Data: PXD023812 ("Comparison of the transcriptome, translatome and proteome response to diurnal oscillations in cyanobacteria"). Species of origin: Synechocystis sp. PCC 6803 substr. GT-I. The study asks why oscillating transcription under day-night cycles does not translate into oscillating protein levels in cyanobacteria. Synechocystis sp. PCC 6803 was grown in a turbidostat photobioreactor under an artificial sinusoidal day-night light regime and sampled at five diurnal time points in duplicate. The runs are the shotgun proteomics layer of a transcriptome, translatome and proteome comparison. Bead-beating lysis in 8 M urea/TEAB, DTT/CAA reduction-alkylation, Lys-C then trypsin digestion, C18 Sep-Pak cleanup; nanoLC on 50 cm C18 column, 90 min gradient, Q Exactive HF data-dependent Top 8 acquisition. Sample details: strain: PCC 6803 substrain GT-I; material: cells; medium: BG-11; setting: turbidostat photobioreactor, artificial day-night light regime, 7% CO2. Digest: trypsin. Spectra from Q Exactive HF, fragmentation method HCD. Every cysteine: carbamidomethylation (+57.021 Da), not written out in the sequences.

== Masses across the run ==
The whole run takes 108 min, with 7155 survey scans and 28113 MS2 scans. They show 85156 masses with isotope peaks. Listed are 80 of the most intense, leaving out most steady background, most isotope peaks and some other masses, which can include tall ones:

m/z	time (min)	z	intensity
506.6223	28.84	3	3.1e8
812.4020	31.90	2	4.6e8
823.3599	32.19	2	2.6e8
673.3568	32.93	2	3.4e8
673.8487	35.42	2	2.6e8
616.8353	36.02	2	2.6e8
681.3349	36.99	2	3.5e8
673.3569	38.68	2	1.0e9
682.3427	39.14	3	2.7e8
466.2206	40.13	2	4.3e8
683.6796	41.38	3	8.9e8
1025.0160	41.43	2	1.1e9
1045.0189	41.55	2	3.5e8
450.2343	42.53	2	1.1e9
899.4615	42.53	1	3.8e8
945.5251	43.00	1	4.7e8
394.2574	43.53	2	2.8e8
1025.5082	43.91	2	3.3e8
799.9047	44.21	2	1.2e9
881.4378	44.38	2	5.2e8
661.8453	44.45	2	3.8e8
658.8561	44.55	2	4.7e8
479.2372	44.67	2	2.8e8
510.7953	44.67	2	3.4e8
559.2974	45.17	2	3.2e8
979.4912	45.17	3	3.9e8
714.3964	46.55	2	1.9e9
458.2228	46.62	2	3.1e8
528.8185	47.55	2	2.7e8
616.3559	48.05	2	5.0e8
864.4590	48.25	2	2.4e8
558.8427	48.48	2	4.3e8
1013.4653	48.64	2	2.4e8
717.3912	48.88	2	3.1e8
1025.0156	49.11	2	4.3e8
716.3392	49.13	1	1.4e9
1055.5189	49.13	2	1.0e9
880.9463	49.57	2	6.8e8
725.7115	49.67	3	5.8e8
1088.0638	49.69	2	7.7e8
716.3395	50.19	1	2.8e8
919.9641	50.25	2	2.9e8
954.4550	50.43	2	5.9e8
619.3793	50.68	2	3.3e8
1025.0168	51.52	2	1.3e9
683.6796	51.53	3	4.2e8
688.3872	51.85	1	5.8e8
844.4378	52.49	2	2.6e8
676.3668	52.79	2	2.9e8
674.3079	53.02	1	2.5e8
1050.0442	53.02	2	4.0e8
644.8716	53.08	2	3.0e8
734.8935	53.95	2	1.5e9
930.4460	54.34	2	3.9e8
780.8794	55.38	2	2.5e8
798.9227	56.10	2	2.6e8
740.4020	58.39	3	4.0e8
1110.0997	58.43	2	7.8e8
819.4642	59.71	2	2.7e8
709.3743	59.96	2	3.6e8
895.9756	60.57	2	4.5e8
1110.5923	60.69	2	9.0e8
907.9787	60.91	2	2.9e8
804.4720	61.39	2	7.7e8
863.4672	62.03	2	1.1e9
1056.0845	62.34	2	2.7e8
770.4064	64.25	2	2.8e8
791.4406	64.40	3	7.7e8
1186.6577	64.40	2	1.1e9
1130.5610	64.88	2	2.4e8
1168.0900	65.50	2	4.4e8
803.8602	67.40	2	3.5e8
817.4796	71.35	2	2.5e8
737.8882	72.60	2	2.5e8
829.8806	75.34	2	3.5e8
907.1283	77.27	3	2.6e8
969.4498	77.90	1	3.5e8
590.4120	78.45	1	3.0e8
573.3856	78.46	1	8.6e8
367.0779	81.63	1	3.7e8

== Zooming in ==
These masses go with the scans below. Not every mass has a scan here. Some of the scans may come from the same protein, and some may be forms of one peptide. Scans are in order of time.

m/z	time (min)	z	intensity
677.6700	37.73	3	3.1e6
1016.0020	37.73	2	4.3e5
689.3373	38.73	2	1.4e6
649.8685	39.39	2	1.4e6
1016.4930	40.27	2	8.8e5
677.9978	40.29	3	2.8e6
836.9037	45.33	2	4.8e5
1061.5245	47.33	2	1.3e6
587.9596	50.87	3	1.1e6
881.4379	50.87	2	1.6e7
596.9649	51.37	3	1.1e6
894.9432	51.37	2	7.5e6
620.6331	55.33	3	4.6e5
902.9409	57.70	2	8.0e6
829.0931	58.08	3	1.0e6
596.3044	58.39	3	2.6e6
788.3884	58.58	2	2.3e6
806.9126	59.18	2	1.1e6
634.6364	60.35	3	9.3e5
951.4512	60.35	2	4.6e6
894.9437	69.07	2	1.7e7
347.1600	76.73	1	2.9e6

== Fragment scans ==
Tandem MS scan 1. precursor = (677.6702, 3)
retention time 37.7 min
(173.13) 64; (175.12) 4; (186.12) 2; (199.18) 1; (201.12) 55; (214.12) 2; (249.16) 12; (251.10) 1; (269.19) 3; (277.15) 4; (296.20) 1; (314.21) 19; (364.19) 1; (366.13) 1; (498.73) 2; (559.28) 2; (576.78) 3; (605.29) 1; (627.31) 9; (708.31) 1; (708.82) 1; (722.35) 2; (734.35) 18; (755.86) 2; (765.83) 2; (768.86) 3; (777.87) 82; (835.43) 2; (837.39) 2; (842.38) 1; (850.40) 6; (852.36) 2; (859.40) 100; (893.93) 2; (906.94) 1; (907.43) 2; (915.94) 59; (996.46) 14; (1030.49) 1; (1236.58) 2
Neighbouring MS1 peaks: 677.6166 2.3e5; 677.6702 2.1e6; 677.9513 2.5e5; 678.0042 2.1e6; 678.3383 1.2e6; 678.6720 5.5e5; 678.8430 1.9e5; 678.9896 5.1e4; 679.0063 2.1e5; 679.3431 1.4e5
Likeliest peptide: SLLYSDVTRPGGNMYTTR
Confidence in the match: 99%
Other candidates: none
From: Allophycocyanin beta chain (apcB, Q01952)
Matched peaks:
- 175.12: y1
- 842.38: y7
- 996.46: y9
- 498.73: y9 2+
- 576.78: y10 2+
- 627.31: y11 2+
- 734.35: y13 2+
- 777.87: y14 2+
- 859.40: y15 2+
- 915.94: y16 2+
- 201.12: b2
- 314.21: b3
- 1236.58: y11-NH3
- 768.86: y14-H2O 2+
- 850.40: y15-H2O 2+
- 906.94: y16-H2O 2+
- 907.43: y16-NH3 2+
- 296.20: b3-H2O
- 173.13: a2
- 249.16: int LY-CO
- 251.10: int YS
- 277.15: int LY
- 364.19: int LYS
- 366.13: int YSD

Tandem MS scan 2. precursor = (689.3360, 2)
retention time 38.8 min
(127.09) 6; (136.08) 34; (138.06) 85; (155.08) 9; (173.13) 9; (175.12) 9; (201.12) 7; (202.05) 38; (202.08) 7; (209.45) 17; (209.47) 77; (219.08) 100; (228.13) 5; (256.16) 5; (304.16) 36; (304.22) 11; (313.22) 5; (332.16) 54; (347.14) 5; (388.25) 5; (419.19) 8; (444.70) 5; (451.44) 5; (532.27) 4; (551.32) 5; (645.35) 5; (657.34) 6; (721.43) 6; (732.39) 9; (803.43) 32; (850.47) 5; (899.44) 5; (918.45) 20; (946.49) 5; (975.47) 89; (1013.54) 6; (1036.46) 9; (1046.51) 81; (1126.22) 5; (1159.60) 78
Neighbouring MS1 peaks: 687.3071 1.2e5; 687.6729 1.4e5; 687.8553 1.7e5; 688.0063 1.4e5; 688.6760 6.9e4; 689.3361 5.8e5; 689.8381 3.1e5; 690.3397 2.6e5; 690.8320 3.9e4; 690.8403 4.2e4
Likeliest peptide: AM[+15.9949]LAGDASILDER
Confidence in the match: 99%
Other candidates: none
From: Allophycocyanin beta chain (apcB, Q01952)
Matched peaks:
- 175.12: y1
- 304.16: y2
- 419.19: y3
- 532.27: y4
- 645.35: y5
- 732.39: y6
- 803.43: y7
- 918.45: y8
- 975.47: y9
- 1046.51: y10
- 1159.60: y11
- 219.08: b2
- 332.16: b3
- 155.08: b2-CH4SO
- 657.34: p-CH4SO 2+
- 173.13: int SI-CO
- 201.12: int SI

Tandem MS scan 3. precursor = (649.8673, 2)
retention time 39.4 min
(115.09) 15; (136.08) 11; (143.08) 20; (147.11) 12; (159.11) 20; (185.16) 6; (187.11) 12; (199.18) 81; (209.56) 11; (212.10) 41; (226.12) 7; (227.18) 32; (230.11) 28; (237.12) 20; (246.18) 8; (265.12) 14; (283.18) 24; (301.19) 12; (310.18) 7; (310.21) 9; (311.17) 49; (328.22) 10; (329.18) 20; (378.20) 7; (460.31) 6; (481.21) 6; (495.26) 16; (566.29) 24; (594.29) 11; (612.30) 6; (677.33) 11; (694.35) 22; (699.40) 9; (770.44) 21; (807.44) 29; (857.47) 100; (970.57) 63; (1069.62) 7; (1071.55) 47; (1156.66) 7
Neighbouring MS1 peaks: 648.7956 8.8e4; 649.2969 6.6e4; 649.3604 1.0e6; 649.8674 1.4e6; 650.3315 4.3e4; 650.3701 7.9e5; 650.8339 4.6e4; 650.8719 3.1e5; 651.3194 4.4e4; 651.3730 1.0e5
Likeliest peptide: AASVISAN[-17.0265]AATIVK
Confidence in the match: 70%
Other candidates: other (confidence 30%)
From: Allophycocyanin beta chain (apcB, Q01952), if the peptide is right
Matched peaks:
- 147.11: y1
- 246.18: y2
- 460.31: y4
- 699.40: y7
- 770.44: y8
- 857.47: y9
- 1069.62: y11
- 1156.66: y12
- 143.08: b2
- 230.11: b3
- 329.18: b4
- 212.10: b3-H2O
- 311.17: b4-H2O
- 115.09: a2
- 301.19: a4
- 159.11: int SV-CO
- 187.11: int SV

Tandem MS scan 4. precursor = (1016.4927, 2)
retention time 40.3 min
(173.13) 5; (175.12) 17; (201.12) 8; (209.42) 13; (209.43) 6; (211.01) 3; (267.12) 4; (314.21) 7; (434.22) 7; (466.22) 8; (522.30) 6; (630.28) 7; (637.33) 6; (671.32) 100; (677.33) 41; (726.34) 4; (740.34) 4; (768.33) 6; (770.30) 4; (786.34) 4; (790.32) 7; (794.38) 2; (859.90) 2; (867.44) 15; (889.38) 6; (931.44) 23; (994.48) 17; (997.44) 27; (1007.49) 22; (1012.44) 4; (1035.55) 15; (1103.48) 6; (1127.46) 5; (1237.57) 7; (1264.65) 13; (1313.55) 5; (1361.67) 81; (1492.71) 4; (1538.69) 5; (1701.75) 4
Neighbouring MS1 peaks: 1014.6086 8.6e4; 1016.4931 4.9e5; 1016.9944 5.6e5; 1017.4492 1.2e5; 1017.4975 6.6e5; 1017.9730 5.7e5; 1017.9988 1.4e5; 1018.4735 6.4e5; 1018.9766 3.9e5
Compared with scan 1, this peptide measures about 0.98 Da heavier. The peaks in common include that scan's b2, b3 and y1. Shifted by that mass, divided by the ion's charge: scan 1's y9 to 997.44, y15 2+ to 859.90.
Likeliest peptide: SLLYSDVTRPGGN[+0.9840]MYTTR
Confidence in the match: 90%
Other candidates: none
From: Allophycocyanin beta chain (apcB, Q01952)
Matched peaks:
- 175.12: y1
- 671.32: y5
- 786.34: y6
- 997.44: y9
- 677.33: y12 2+
- 859.90: y15 2+
- 201.12: b2
- 314.21: b3
- 1035.55: b9
- 1361.67: b13
- 1492.71: b14
- 768.33: y6-H2O
- 1237.57: y11-NH3
- 726.34: y13-NH3 2+
- 1538.69: y14-NH3
- 1701.75: y15-NH3
- 173.13: a2
- 1007.49: p-H2O 2+

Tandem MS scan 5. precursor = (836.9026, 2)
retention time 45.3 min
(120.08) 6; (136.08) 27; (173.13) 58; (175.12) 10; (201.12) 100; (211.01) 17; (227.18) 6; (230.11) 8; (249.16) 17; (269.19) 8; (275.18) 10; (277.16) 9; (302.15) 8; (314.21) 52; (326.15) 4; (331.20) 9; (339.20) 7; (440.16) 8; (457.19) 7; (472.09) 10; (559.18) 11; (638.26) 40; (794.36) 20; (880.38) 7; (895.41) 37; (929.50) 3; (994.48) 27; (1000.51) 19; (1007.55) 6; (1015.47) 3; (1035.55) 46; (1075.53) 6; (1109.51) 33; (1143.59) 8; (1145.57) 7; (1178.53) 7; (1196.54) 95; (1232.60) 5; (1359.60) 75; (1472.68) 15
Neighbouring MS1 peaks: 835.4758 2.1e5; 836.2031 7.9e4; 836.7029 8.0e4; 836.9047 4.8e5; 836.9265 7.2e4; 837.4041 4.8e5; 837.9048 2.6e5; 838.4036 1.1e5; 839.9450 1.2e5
Compared with scan 1, this peptide measures about 358.20 Da lighter. Shared peaks include scan 1's b2 and b3. Shifted by that mass: that scan's y9 to 638.26 (y6 here).
Likeliest peptide: SLLYSDVTRPGGNMY
Confidence in the match: 99%
Other candidates: none
From: Allophycocyanin beta chain (apcB, Q01952)
Matched peaks:
- 638.26: y6
- 794.36: y7
- 895.41: y8
- 994.48: y9
- 1109.51: y10
- 1196.54: y11
- 1359.60: y12
- 1472.68: y13
- 201.12: b2
- 314.21: b3
- 1035.55: b9
- 1178.53: y11-H2O
- 173.13: a2
- 1007.55: a9
- 227.18: int LL
- 249.16: int LY-CO
- 277.16: int LY
- 326.15: int PGGN
- 457.19: int PGGNM
- 136.08: imm Y

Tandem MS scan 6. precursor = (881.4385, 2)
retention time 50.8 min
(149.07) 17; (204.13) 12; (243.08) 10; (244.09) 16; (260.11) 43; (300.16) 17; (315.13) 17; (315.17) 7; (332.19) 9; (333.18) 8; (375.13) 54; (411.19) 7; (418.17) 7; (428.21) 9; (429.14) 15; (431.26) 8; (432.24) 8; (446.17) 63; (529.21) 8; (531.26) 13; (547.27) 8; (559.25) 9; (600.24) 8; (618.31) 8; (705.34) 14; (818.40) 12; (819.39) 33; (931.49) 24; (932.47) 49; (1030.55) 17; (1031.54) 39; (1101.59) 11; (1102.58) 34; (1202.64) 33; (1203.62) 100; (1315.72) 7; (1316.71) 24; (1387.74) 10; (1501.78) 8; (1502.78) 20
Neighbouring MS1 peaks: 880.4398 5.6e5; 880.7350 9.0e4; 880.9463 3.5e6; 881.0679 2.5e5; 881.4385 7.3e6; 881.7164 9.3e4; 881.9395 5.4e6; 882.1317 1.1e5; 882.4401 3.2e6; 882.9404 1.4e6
Likeliest peptide: MQDAITAVINSADVQ[+0.9840]GK
Confidence in the match: 95%
Other candidates: none
From: Allophycocyanin beta chain (apcB, Q01952)
Matched peaks:
- 204.13: y2
- 333.18: y3
- 432.24: y4
- 547.27: y5
- 618.31: y6
- 705.34: y7
- 819.39: y8
- 932.47: y9
- 1031.54: y10
- 1102.58: y11
- 1203.62: y12
- 1316.71: y13
- 1387.74: y14
- 1502.78: y15
- 260.11: b2
- 375.13: b3
- 446.17: b4
- 559.25: b5
- 315.17: y3-H2O
- 243.08: b2-NH3
- 429.14: b4-NH3
- 418.17: a4
- 531.26: a5
- 244.09: int QD
- 300.16: int DAI
- 315.13: int QDA
- 428.21: int QDAI

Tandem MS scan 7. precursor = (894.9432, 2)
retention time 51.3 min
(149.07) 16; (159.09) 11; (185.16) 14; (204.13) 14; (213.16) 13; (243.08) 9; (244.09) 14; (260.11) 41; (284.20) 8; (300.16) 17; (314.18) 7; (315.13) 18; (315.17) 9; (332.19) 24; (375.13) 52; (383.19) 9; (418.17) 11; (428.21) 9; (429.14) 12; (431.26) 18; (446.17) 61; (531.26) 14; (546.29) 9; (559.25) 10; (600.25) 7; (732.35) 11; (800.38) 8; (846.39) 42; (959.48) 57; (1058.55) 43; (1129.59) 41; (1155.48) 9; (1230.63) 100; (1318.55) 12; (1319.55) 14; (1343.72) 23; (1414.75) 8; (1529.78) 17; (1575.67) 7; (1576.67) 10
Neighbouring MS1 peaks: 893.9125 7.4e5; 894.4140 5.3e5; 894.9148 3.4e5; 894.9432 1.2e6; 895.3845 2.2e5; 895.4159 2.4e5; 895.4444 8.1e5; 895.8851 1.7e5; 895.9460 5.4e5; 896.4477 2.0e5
Relative to scan 6, the neutral mass is about 27.01 Da heavier. Shared peaks include that scan's b2, b3, b4, b5 and y2. Shifted by that mass: scan 6's y7 to 732.35, y8 to 846.39, y9 to 959.48, y10 to 1058.55, y11 to 1129.59.
Likeliest peptide: MQDAITAVINS[+27.9949]ADVQGK
Confidence in the match: 90%
Other candidates: none
From: Allophycocyanin beta chain (apcB, Q01952)
Matched peaks:
- 204.13: y2
- 332.19: y3
- 431.26: y4
- 546.29: y5
- 732.35: y7
- 846.39: y8
- 959.48: y9
- 1058.55: y10
- 1129.59: y11
- 1230.63: y12
- 1343.72: y13
- 1414.75: y14
- 1529.78: y15
- 260.11: b2
- 375.13: b3
- 446.17: b4
- 559.25: b5
- 314.18: y3-H2O
- 315.17: y3-NH3
- 243.08: b2-NH3
- 429.14: b4-NH3
- 418.17: a4
- 531.26: a5
- 185.16: int VI-CO
- 213.16: int VI
- 244.09: int QD
- 284.20: int AVI
- 300.16: int DAI
- 315.13: int QDA
- 428.21: int QDAI

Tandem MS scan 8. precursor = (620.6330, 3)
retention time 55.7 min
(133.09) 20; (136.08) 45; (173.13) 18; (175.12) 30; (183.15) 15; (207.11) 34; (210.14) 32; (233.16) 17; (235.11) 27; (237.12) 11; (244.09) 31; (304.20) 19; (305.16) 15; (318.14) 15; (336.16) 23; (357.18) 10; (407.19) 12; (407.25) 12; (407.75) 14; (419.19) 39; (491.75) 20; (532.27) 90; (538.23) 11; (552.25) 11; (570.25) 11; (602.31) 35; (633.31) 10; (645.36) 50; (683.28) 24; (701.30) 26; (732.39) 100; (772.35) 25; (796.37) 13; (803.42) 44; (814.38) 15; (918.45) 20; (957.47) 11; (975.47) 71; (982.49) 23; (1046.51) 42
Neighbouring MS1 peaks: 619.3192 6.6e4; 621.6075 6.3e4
Compared with scan 2, the neutral mass is about 482.22 Da heavier. Recurring here: scan 2's y3, y4, y5, y6, y7, y8, y9 and y10. Moved by the same mass: scan 2's b2 to 701.30 (b6 here), b3 to 814.38 (b7 here).
Likeliest peptide: YATYAMLAGDASILDER
Confidence in the match: 99%
Other candidates: none
From: Allophycocyanin beta chain (apcB, Q01952)
Matched peaks:
- 175.12: y1
- 419.19: y3
- 532.27: y4
- 645.36: y5
- 732.39: y6
- 803.42: y7
- 918.45: y8
- 975.47: y9
- 1046.51: y10
- 235.11: b2
- 336.16: b3
- 570.25: b5
- 701.30: b6
- 814.38: b7
- 957.47: y9-H2O
- 318.14: b3-H2O
- 552.25: b5-H2O
- 683.28: b6-H2O
- 796.37: b7-H2O
- 207.11: a2
- 244.09: int AGD
- 357.18: int LAGD
- 407.19: int ATYA
- 136.08: imm Y

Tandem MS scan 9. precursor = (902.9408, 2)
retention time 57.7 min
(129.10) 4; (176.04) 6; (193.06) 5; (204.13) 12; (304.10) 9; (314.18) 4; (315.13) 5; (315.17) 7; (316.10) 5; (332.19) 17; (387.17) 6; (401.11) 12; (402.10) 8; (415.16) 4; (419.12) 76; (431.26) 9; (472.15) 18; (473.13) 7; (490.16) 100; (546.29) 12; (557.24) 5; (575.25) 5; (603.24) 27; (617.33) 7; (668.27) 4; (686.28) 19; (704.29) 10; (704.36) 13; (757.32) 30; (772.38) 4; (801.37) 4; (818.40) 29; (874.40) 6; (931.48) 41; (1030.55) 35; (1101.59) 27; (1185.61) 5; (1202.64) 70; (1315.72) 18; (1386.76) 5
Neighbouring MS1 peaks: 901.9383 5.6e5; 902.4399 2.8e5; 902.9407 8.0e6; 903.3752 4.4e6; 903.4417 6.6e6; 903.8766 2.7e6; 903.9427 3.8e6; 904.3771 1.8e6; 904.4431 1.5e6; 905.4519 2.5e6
Against scan 7, the neutral mass is about 16.00 Da heavier. Shared peaks include that scan's y2, y3, y4 and y5.
Likeliest peptide: [+27.9949]-M[+15.9949]QDAITAVINSADVQGK
Confidence in the match: 90%
Other candidates: none
From: Allophycocyanin beta chain (apcB, Q01952)
Matched peaks:
- 204.13: y2
- 332.19: y3
- 431.26: y4
- 546.29: y5
- 617.33: y6
- 704.36: y7
- 818.40: y8
- 931.48: y9
- 1030.55: y10
- 1101.59: y11
- 1202.64: y12
- 1315.72: y13
- 1386.76: y14
- 176.04: b1
- 304.10: b2
- 419.12: b3
- 490.16: b4
- 603.24: b5
- 704.29: b6
- 874.40: b8
- 129.10: y1-H2O
- 314.18: y3-H2O
- 315.17: y3-NH3
- 801.37: y8-NH3
- 1185.61: y12-NH3
- 401.11: b3-H2O
- 402.10: b3-NH3
- 472.15: b4-H2O
- 473.13: b4-NH3
- 686.28: b6-H2O
- 757.32: b7-H2O
- 575.25: a5
- 315.13: int QDA

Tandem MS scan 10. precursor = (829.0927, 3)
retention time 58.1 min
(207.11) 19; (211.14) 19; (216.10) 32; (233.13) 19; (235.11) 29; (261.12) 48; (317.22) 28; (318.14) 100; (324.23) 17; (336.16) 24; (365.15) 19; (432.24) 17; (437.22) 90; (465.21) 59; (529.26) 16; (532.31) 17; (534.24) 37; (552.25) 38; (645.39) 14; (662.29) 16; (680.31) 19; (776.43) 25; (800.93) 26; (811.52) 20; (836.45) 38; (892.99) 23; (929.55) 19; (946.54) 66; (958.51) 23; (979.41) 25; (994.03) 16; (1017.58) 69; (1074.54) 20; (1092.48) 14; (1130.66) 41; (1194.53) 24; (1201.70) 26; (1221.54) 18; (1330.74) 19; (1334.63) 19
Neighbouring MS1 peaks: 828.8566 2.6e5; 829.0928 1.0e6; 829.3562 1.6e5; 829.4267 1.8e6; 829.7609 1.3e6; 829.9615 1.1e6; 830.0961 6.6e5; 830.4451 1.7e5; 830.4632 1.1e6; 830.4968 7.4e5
Likeliest peptide: YATYAMLAGDASILDERVLN[+0.9840]GLK
Confidence in the match: 90%
Other candidates: none
From: Allophycocyanin beta chain (apcB, Q01952)
Matched peaks:
- 317.22: y3
- 432.24: y4
- 800.93: y15 2+
- 836.45: y16 2+
- 892.99: y17 2+
- 958.51: y18 2+
- 994.03: y19 2+
- 235.11: b2
- 336.16: b3
- 318.14: b3-H2O
- 552.25: b5-H2O
- 207.11: a2

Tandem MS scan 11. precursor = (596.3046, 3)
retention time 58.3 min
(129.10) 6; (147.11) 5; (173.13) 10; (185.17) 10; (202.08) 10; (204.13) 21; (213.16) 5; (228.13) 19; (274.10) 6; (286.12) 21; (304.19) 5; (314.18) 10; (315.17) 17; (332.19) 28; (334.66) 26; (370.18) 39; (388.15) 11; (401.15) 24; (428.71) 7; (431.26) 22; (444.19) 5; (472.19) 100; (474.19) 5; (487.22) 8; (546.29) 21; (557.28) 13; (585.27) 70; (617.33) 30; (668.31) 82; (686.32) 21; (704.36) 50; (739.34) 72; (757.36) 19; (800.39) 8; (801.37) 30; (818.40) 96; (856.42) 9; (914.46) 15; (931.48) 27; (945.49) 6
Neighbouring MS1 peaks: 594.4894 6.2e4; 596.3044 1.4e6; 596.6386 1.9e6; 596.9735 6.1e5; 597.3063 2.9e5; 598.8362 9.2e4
Compared with scan 7, this peptide measures about 1.98 Da lighter. The peaks in common include scan 7's y2, y3, y4 and y5.
Likeliest peptide: [+26.0157]-MQDAITAVINSADVQGK
Confidence in the match: 85%
Other candidates: other (confidence 15%)
From: Allophycocyanin beta chain (apcB, Q01952)
Matched peaks:
- 147.11: y1
- 204.13: y2
- 332.19: y3
- 431.26: y4
- 546.29: y5
- 617.33: y6
- 704.36: y7
- 818.40: y8
- 931.48: y9
- 286.12: b2
- 401.15: b3
- 472.19: b4
- 585.27: b5
- 686.32: b6
- 757.36: b7
- 856.42: b8
- 129.10: y1-H2O
- 314.18: y3-H2O
- 315.17: y3-NH3
- 800.39: y8-H2O
- 801.37: y8-NH3
- 914.46: y9-NH3
- 668.31: b6-H2O
- 739.34: b7-H2O
- 444.19: a4
- 557.28: a5
- 185.17: int VI-CO
- 202.08: int NS
- 213.16: int VI
- 228.13: int IN
- 274.10: int SAD
- 388.15: int NSAD

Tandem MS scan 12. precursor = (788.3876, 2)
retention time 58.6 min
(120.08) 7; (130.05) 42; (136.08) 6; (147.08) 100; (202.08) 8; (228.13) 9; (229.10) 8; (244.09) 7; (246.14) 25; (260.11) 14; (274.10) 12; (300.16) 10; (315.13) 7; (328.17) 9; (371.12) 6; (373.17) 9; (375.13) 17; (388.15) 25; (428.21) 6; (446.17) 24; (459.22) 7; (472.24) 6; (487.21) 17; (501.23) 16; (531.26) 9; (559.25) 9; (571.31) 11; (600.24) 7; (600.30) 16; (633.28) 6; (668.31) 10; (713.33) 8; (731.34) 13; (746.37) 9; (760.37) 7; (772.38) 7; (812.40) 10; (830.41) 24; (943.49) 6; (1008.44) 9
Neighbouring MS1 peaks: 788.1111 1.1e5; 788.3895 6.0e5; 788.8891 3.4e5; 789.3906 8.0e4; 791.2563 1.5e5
Compared with scan 6, this peptide measures about 186.10 Da lighter. The peaks in common include that scan's b2, b3, b4 and b5. Shifted by that mass: that scan's y3 to 147.08 (y1 here), y4 to 246.14 (y2 here), y8 to 633.28 (y6 here), y9 to 746.37 (y7 here).
Likeliest peptide: MQDAITAVINSADVQ
Confidence in the match: 99%
Other candidates: none
From: Allophycocyanin beta chain (apcB, Q01952)
Matched peaks:
- 147.08: y1
- 246.14: y2
- 633.28: y6
- 746.37: y7
- 260.11: b2
- 375.13: b3
- 446.17: b4
- 559.25: b5
- 731.34: b7
- 830.41: b8
- 943.49: b9
- 130.05: y1-NH3
- 228.13: y2-H2O
- 501.23: y5-H2O
- 713.33: b7-H2O
- 812.40: b8-H2O
- 531.26: a5
- 202.08: int NS
- 244.09: int QD
- 274.10: int SAD
- 300.16: int DAI
- 315.13: int QDA
- 373.17: int SADV
- 388.15: int NSAD
- 428.21: int QDAI

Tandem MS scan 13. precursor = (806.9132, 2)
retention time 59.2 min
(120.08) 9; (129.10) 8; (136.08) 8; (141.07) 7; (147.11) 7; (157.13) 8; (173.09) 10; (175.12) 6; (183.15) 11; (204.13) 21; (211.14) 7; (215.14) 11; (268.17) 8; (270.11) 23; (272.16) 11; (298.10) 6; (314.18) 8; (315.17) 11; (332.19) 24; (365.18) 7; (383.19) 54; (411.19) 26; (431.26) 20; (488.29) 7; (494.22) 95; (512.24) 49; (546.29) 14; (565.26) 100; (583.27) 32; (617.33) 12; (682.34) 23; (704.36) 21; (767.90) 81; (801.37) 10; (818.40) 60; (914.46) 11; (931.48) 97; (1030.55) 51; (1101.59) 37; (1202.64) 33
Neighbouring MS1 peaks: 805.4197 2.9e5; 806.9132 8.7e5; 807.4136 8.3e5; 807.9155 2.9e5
Against scan 11, the neutral mass is about 174.08 Da lighter. The peaks in common include that scan's y2, y3, y4, y5, y6, y7, y8 and y9. Moved by the same mass: scan 11's b4 to 298.10 (b3 here), b5 to 411.19 (b4 here), b6 to 512.24 (b5 here), b7 to 583.27 (b6 here), b8 to 682.34 (b7 here).
Likeliest peptide: [-17.0265]-QDAITAVINSADVQGK
Confidence in the match: 99%
Other candidates: none
From: Allophycocyanin beta chain (apcB, Q01952)
Matched peaks:
- 147.11: y1
- 204.13: y2
- 332.19: y3
- 431.26: y4
- 546.29: y5
- 617.33: y6
- 704.36: y7
- 818.40: y8
- 931.48: y9
- 1030.55: y10
- 1101.59: y11
- 1202.64: y12
- 298.10: b3
- 411.19: b4
- 512.24: b5
- 583.27: b6
- 682.34: b7
- 129.10: y1-H2O
- 314.18: y3-H2O
- 315.17: y3-NH3
- 801.37: y8-NH3
- 914.46: y9-NH3
- 494.22: b5-H2O
- 565.26: b6-H2O
- 270.11: a3
- 383.19: a4
- 173.09: int TA
- 215.14: int IT
- 272.16: int TAV

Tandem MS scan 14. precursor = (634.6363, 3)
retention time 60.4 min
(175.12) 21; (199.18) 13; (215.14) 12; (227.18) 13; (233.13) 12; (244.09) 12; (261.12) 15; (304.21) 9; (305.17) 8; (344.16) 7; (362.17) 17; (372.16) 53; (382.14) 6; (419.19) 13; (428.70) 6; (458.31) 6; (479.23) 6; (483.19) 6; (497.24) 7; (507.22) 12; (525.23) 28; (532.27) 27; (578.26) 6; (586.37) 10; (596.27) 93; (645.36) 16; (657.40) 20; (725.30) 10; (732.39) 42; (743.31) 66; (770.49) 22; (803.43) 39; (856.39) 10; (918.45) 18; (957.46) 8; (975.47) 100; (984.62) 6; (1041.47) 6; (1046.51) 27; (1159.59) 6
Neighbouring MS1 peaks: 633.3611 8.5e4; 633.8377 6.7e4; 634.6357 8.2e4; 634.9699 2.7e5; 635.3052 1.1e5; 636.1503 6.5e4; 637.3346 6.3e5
Against scan 8, this peptide measures about 42.01 Da heavier. Shared peaks include that scan's y3, y4, y5, y6, y7, y8, y9 and y10. Shifted by that mass: that scan's b6 to 743.31, b7 to 856.39.
Likeliest peptide: [+26.0157]-YATYAM[+15.9949]LAGDASILDER
Confidence in the match: 85%
Other candidates: other (confidence 15%)
From: Allophycocyanin beta chain (apcB, Q01952)
Matched peaks:
- 175.12: y1
- 419.19: y3
- 532.27: y4
- 645.36: y5
- 732.39: y6
- 803.43: y7
- 918.45: y8
- 975.47: y9
- 1046.51: y10
- 1159.59: y11
- 261.12: b2
- 362.17: b3
- 525.23: b4
- 596.27: b5
- 743.31: b6
- 856.39: b7
- 957.46: y9-H2O
- 344.16: b3-H2O
- 507.22: b4-H2O
- 578.26: b5-H2O
- 725.30: b6-H2O
- 233.13: a2
- 497.24: a4
- 199.18: int IL-CO
- 227.18: int IL
- 244.09: int AGD
- 382.14: int YAM[+15.9949]
- 483.19: int TYAM[+15.9949]

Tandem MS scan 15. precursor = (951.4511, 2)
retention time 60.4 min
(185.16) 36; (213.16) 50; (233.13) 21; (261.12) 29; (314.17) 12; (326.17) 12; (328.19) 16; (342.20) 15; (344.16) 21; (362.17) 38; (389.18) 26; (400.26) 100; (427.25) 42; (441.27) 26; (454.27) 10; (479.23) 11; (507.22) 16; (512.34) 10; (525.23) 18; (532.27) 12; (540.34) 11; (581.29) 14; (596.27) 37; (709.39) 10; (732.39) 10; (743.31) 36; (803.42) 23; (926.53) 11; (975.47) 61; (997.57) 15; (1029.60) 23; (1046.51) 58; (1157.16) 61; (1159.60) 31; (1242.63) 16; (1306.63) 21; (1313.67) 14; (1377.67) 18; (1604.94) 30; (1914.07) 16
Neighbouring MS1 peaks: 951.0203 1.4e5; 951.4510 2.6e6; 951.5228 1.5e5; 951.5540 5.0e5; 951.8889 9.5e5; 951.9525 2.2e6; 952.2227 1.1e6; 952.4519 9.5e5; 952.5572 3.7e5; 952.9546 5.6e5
The same neutral mass as scan 14, at another charge and at about the same time. Shared peaks include that scan's b5, b6, y4, y6, y7, y9, y10 and y11.
Likeliest peptide: [+26.0157]-YATYAM[+15.9949]LAGDASILDER
Confidence in the match: 90%
Other candidates: none
From: Allophycocyanin beta chain (apcB, Q01952)
Matched peaks:
- 532.27: y4
- 732.39: y6
- 803.42: y7
- 975.47: y9
- 1046.51: y10
- 1159.60: y11
- 1306.63: y12
- 1377.67: y13
- 261.12: b2
- 362.17: b3
- 525.23: b4
- 596.27: b5
- 743.31: b6
- 1242.63: y12-CH4SO
- 1313.67: y13-CH4SO
- 344.16: b3-H2O
- 507.22: b4-H2O
- 233.13: a2
- 342.20: int ILD

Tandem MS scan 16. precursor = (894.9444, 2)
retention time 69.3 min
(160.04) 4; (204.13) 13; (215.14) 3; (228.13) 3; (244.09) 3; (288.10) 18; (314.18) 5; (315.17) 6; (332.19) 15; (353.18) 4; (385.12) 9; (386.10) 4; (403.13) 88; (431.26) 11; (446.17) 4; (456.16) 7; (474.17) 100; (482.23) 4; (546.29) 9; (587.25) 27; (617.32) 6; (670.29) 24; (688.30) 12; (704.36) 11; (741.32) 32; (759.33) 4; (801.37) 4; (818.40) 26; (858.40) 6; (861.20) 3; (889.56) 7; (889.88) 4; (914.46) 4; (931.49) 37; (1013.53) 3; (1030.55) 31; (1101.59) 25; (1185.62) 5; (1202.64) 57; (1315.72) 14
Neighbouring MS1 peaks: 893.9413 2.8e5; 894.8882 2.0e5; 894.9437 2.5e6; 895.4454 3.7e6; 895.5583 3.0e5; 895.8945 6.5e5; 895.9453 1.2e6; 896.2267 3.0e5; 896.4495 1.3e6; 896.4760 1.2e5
The same precursor as scan 7, but 18 min later. A modification may sit on another residue here, which would move the fragments between the two sites. Recurring here: that scan's y2, y3, y4 and y5.
Likeliest peptide: [+27.9949]-MQDAITAVINSADVQGK
Confidence in the match: 90%
Other candidates: none
From: Allophycocyanin beta chain (apcB, Q01952)
Matched peaks:
- 204.13: y2
- 332.19: y3
- 431.26: y4
- 546.29: y5
- 617.32: y6
- 704.36: y7
- 818.40: y8
- 931.49: y9
- 1030.55: y10
- 1101.59: y11
- 1202.64: y12
- 1315.72: y13
- 160.04: b1
- 288.10: b2
- 403.13: b3
- 474.17: b4
- 587.25: b5
- 688.30: b6
- 759.33: b7
- 858.40: b8
- 314.18: y3-H2O
- 315.17: y3-NH3
- 801.37: y8-NH3
- 914.46: y9-NH3
- 1013.53: y10-NH3
- 1185.62: y12-NH3
- 385.12: b3-H2O
- 386.10: b3-NH3
- 456.16: b4-H2O
- 670.29: b6-H2O
- 741.32: b7-H2O
- 446.17: a4
- 215.14: int IT
- 228.13: int IN
- 244.09: int QD

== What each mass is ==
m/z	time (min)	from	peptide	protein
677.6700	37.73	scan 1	SLLYSDVTRPGGNMYTTR	apcB
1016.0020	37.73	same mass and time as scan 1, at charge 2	SLLYSDVTRPGGNMYTTR	apcB
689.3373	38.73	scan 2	AM[+15.9949]LAGDASILDER	apcB
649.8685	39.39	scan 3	AASVISAN[-17.0265]AATIVK (uncertain)	apcB, if the peptide is right
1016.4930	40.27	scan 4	SLLYSDVTRPGGN[+0.9840]MYTTR	apcB
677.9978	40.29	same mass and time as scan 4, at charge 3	SLLYSDVTRPGGN[+0.9840]MYTTR	apcB
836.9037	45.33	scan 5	SLLYSDVTRPGGNMY	apcB
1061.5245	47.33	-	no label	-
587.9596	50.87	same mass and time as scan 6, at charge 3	MQDAITAVINSADVQ[+0.9840]GK	apcB
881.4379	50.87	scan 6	MQDAITAVINSADVQ[+0.9840]GK	apcB
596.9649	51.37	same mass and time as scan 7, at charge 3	MQDAITAVINS[+27.9949]ADVQGK	apcB
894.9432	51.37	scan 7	MQDAITAVINS[+27.9949]ADVQGK	apcB
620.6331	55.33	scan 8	YATYAMLAGDASILDER	apcB
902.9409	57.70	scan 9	[+27.9949]-M[+15.9949]QDAITAVINSADVQGK	apcB
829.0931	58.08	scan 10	YATYAMLAGDASILDERVLN[+0.9840]GLK	apcB
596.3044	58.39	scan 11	[+26.0157]-MQDAITAVINSADVQGK	apcB
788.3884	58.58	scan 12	MQDAITAVINSADVQ	apcB
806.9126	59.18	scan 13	[-17.0265]-QDAITAVINSADVQGK	apcB
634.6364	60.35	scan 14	[+26.0157]-YATYAM[+15.9949]LAGDASILDER	apcB
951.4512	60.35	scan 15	[+26.0157]-YATYAM[+15.9949]LAGDASILDER	apcB
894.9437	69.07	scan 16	[+27.9949]-MQDAITAVINSADVQGK	apcB
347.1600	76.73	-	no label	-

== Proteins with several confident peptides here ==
- Scans 1, 2, 4, 5, 6, 7, 8, 9, 10, 11, 12, 13, 14, 15 and 16: 8 peptides of Allophycocyanin beta chain (apcB, Q01952). These scans cover residues 1-17, 59-76 and 91-113 of its 161 residues. Scan 3 may belong here too.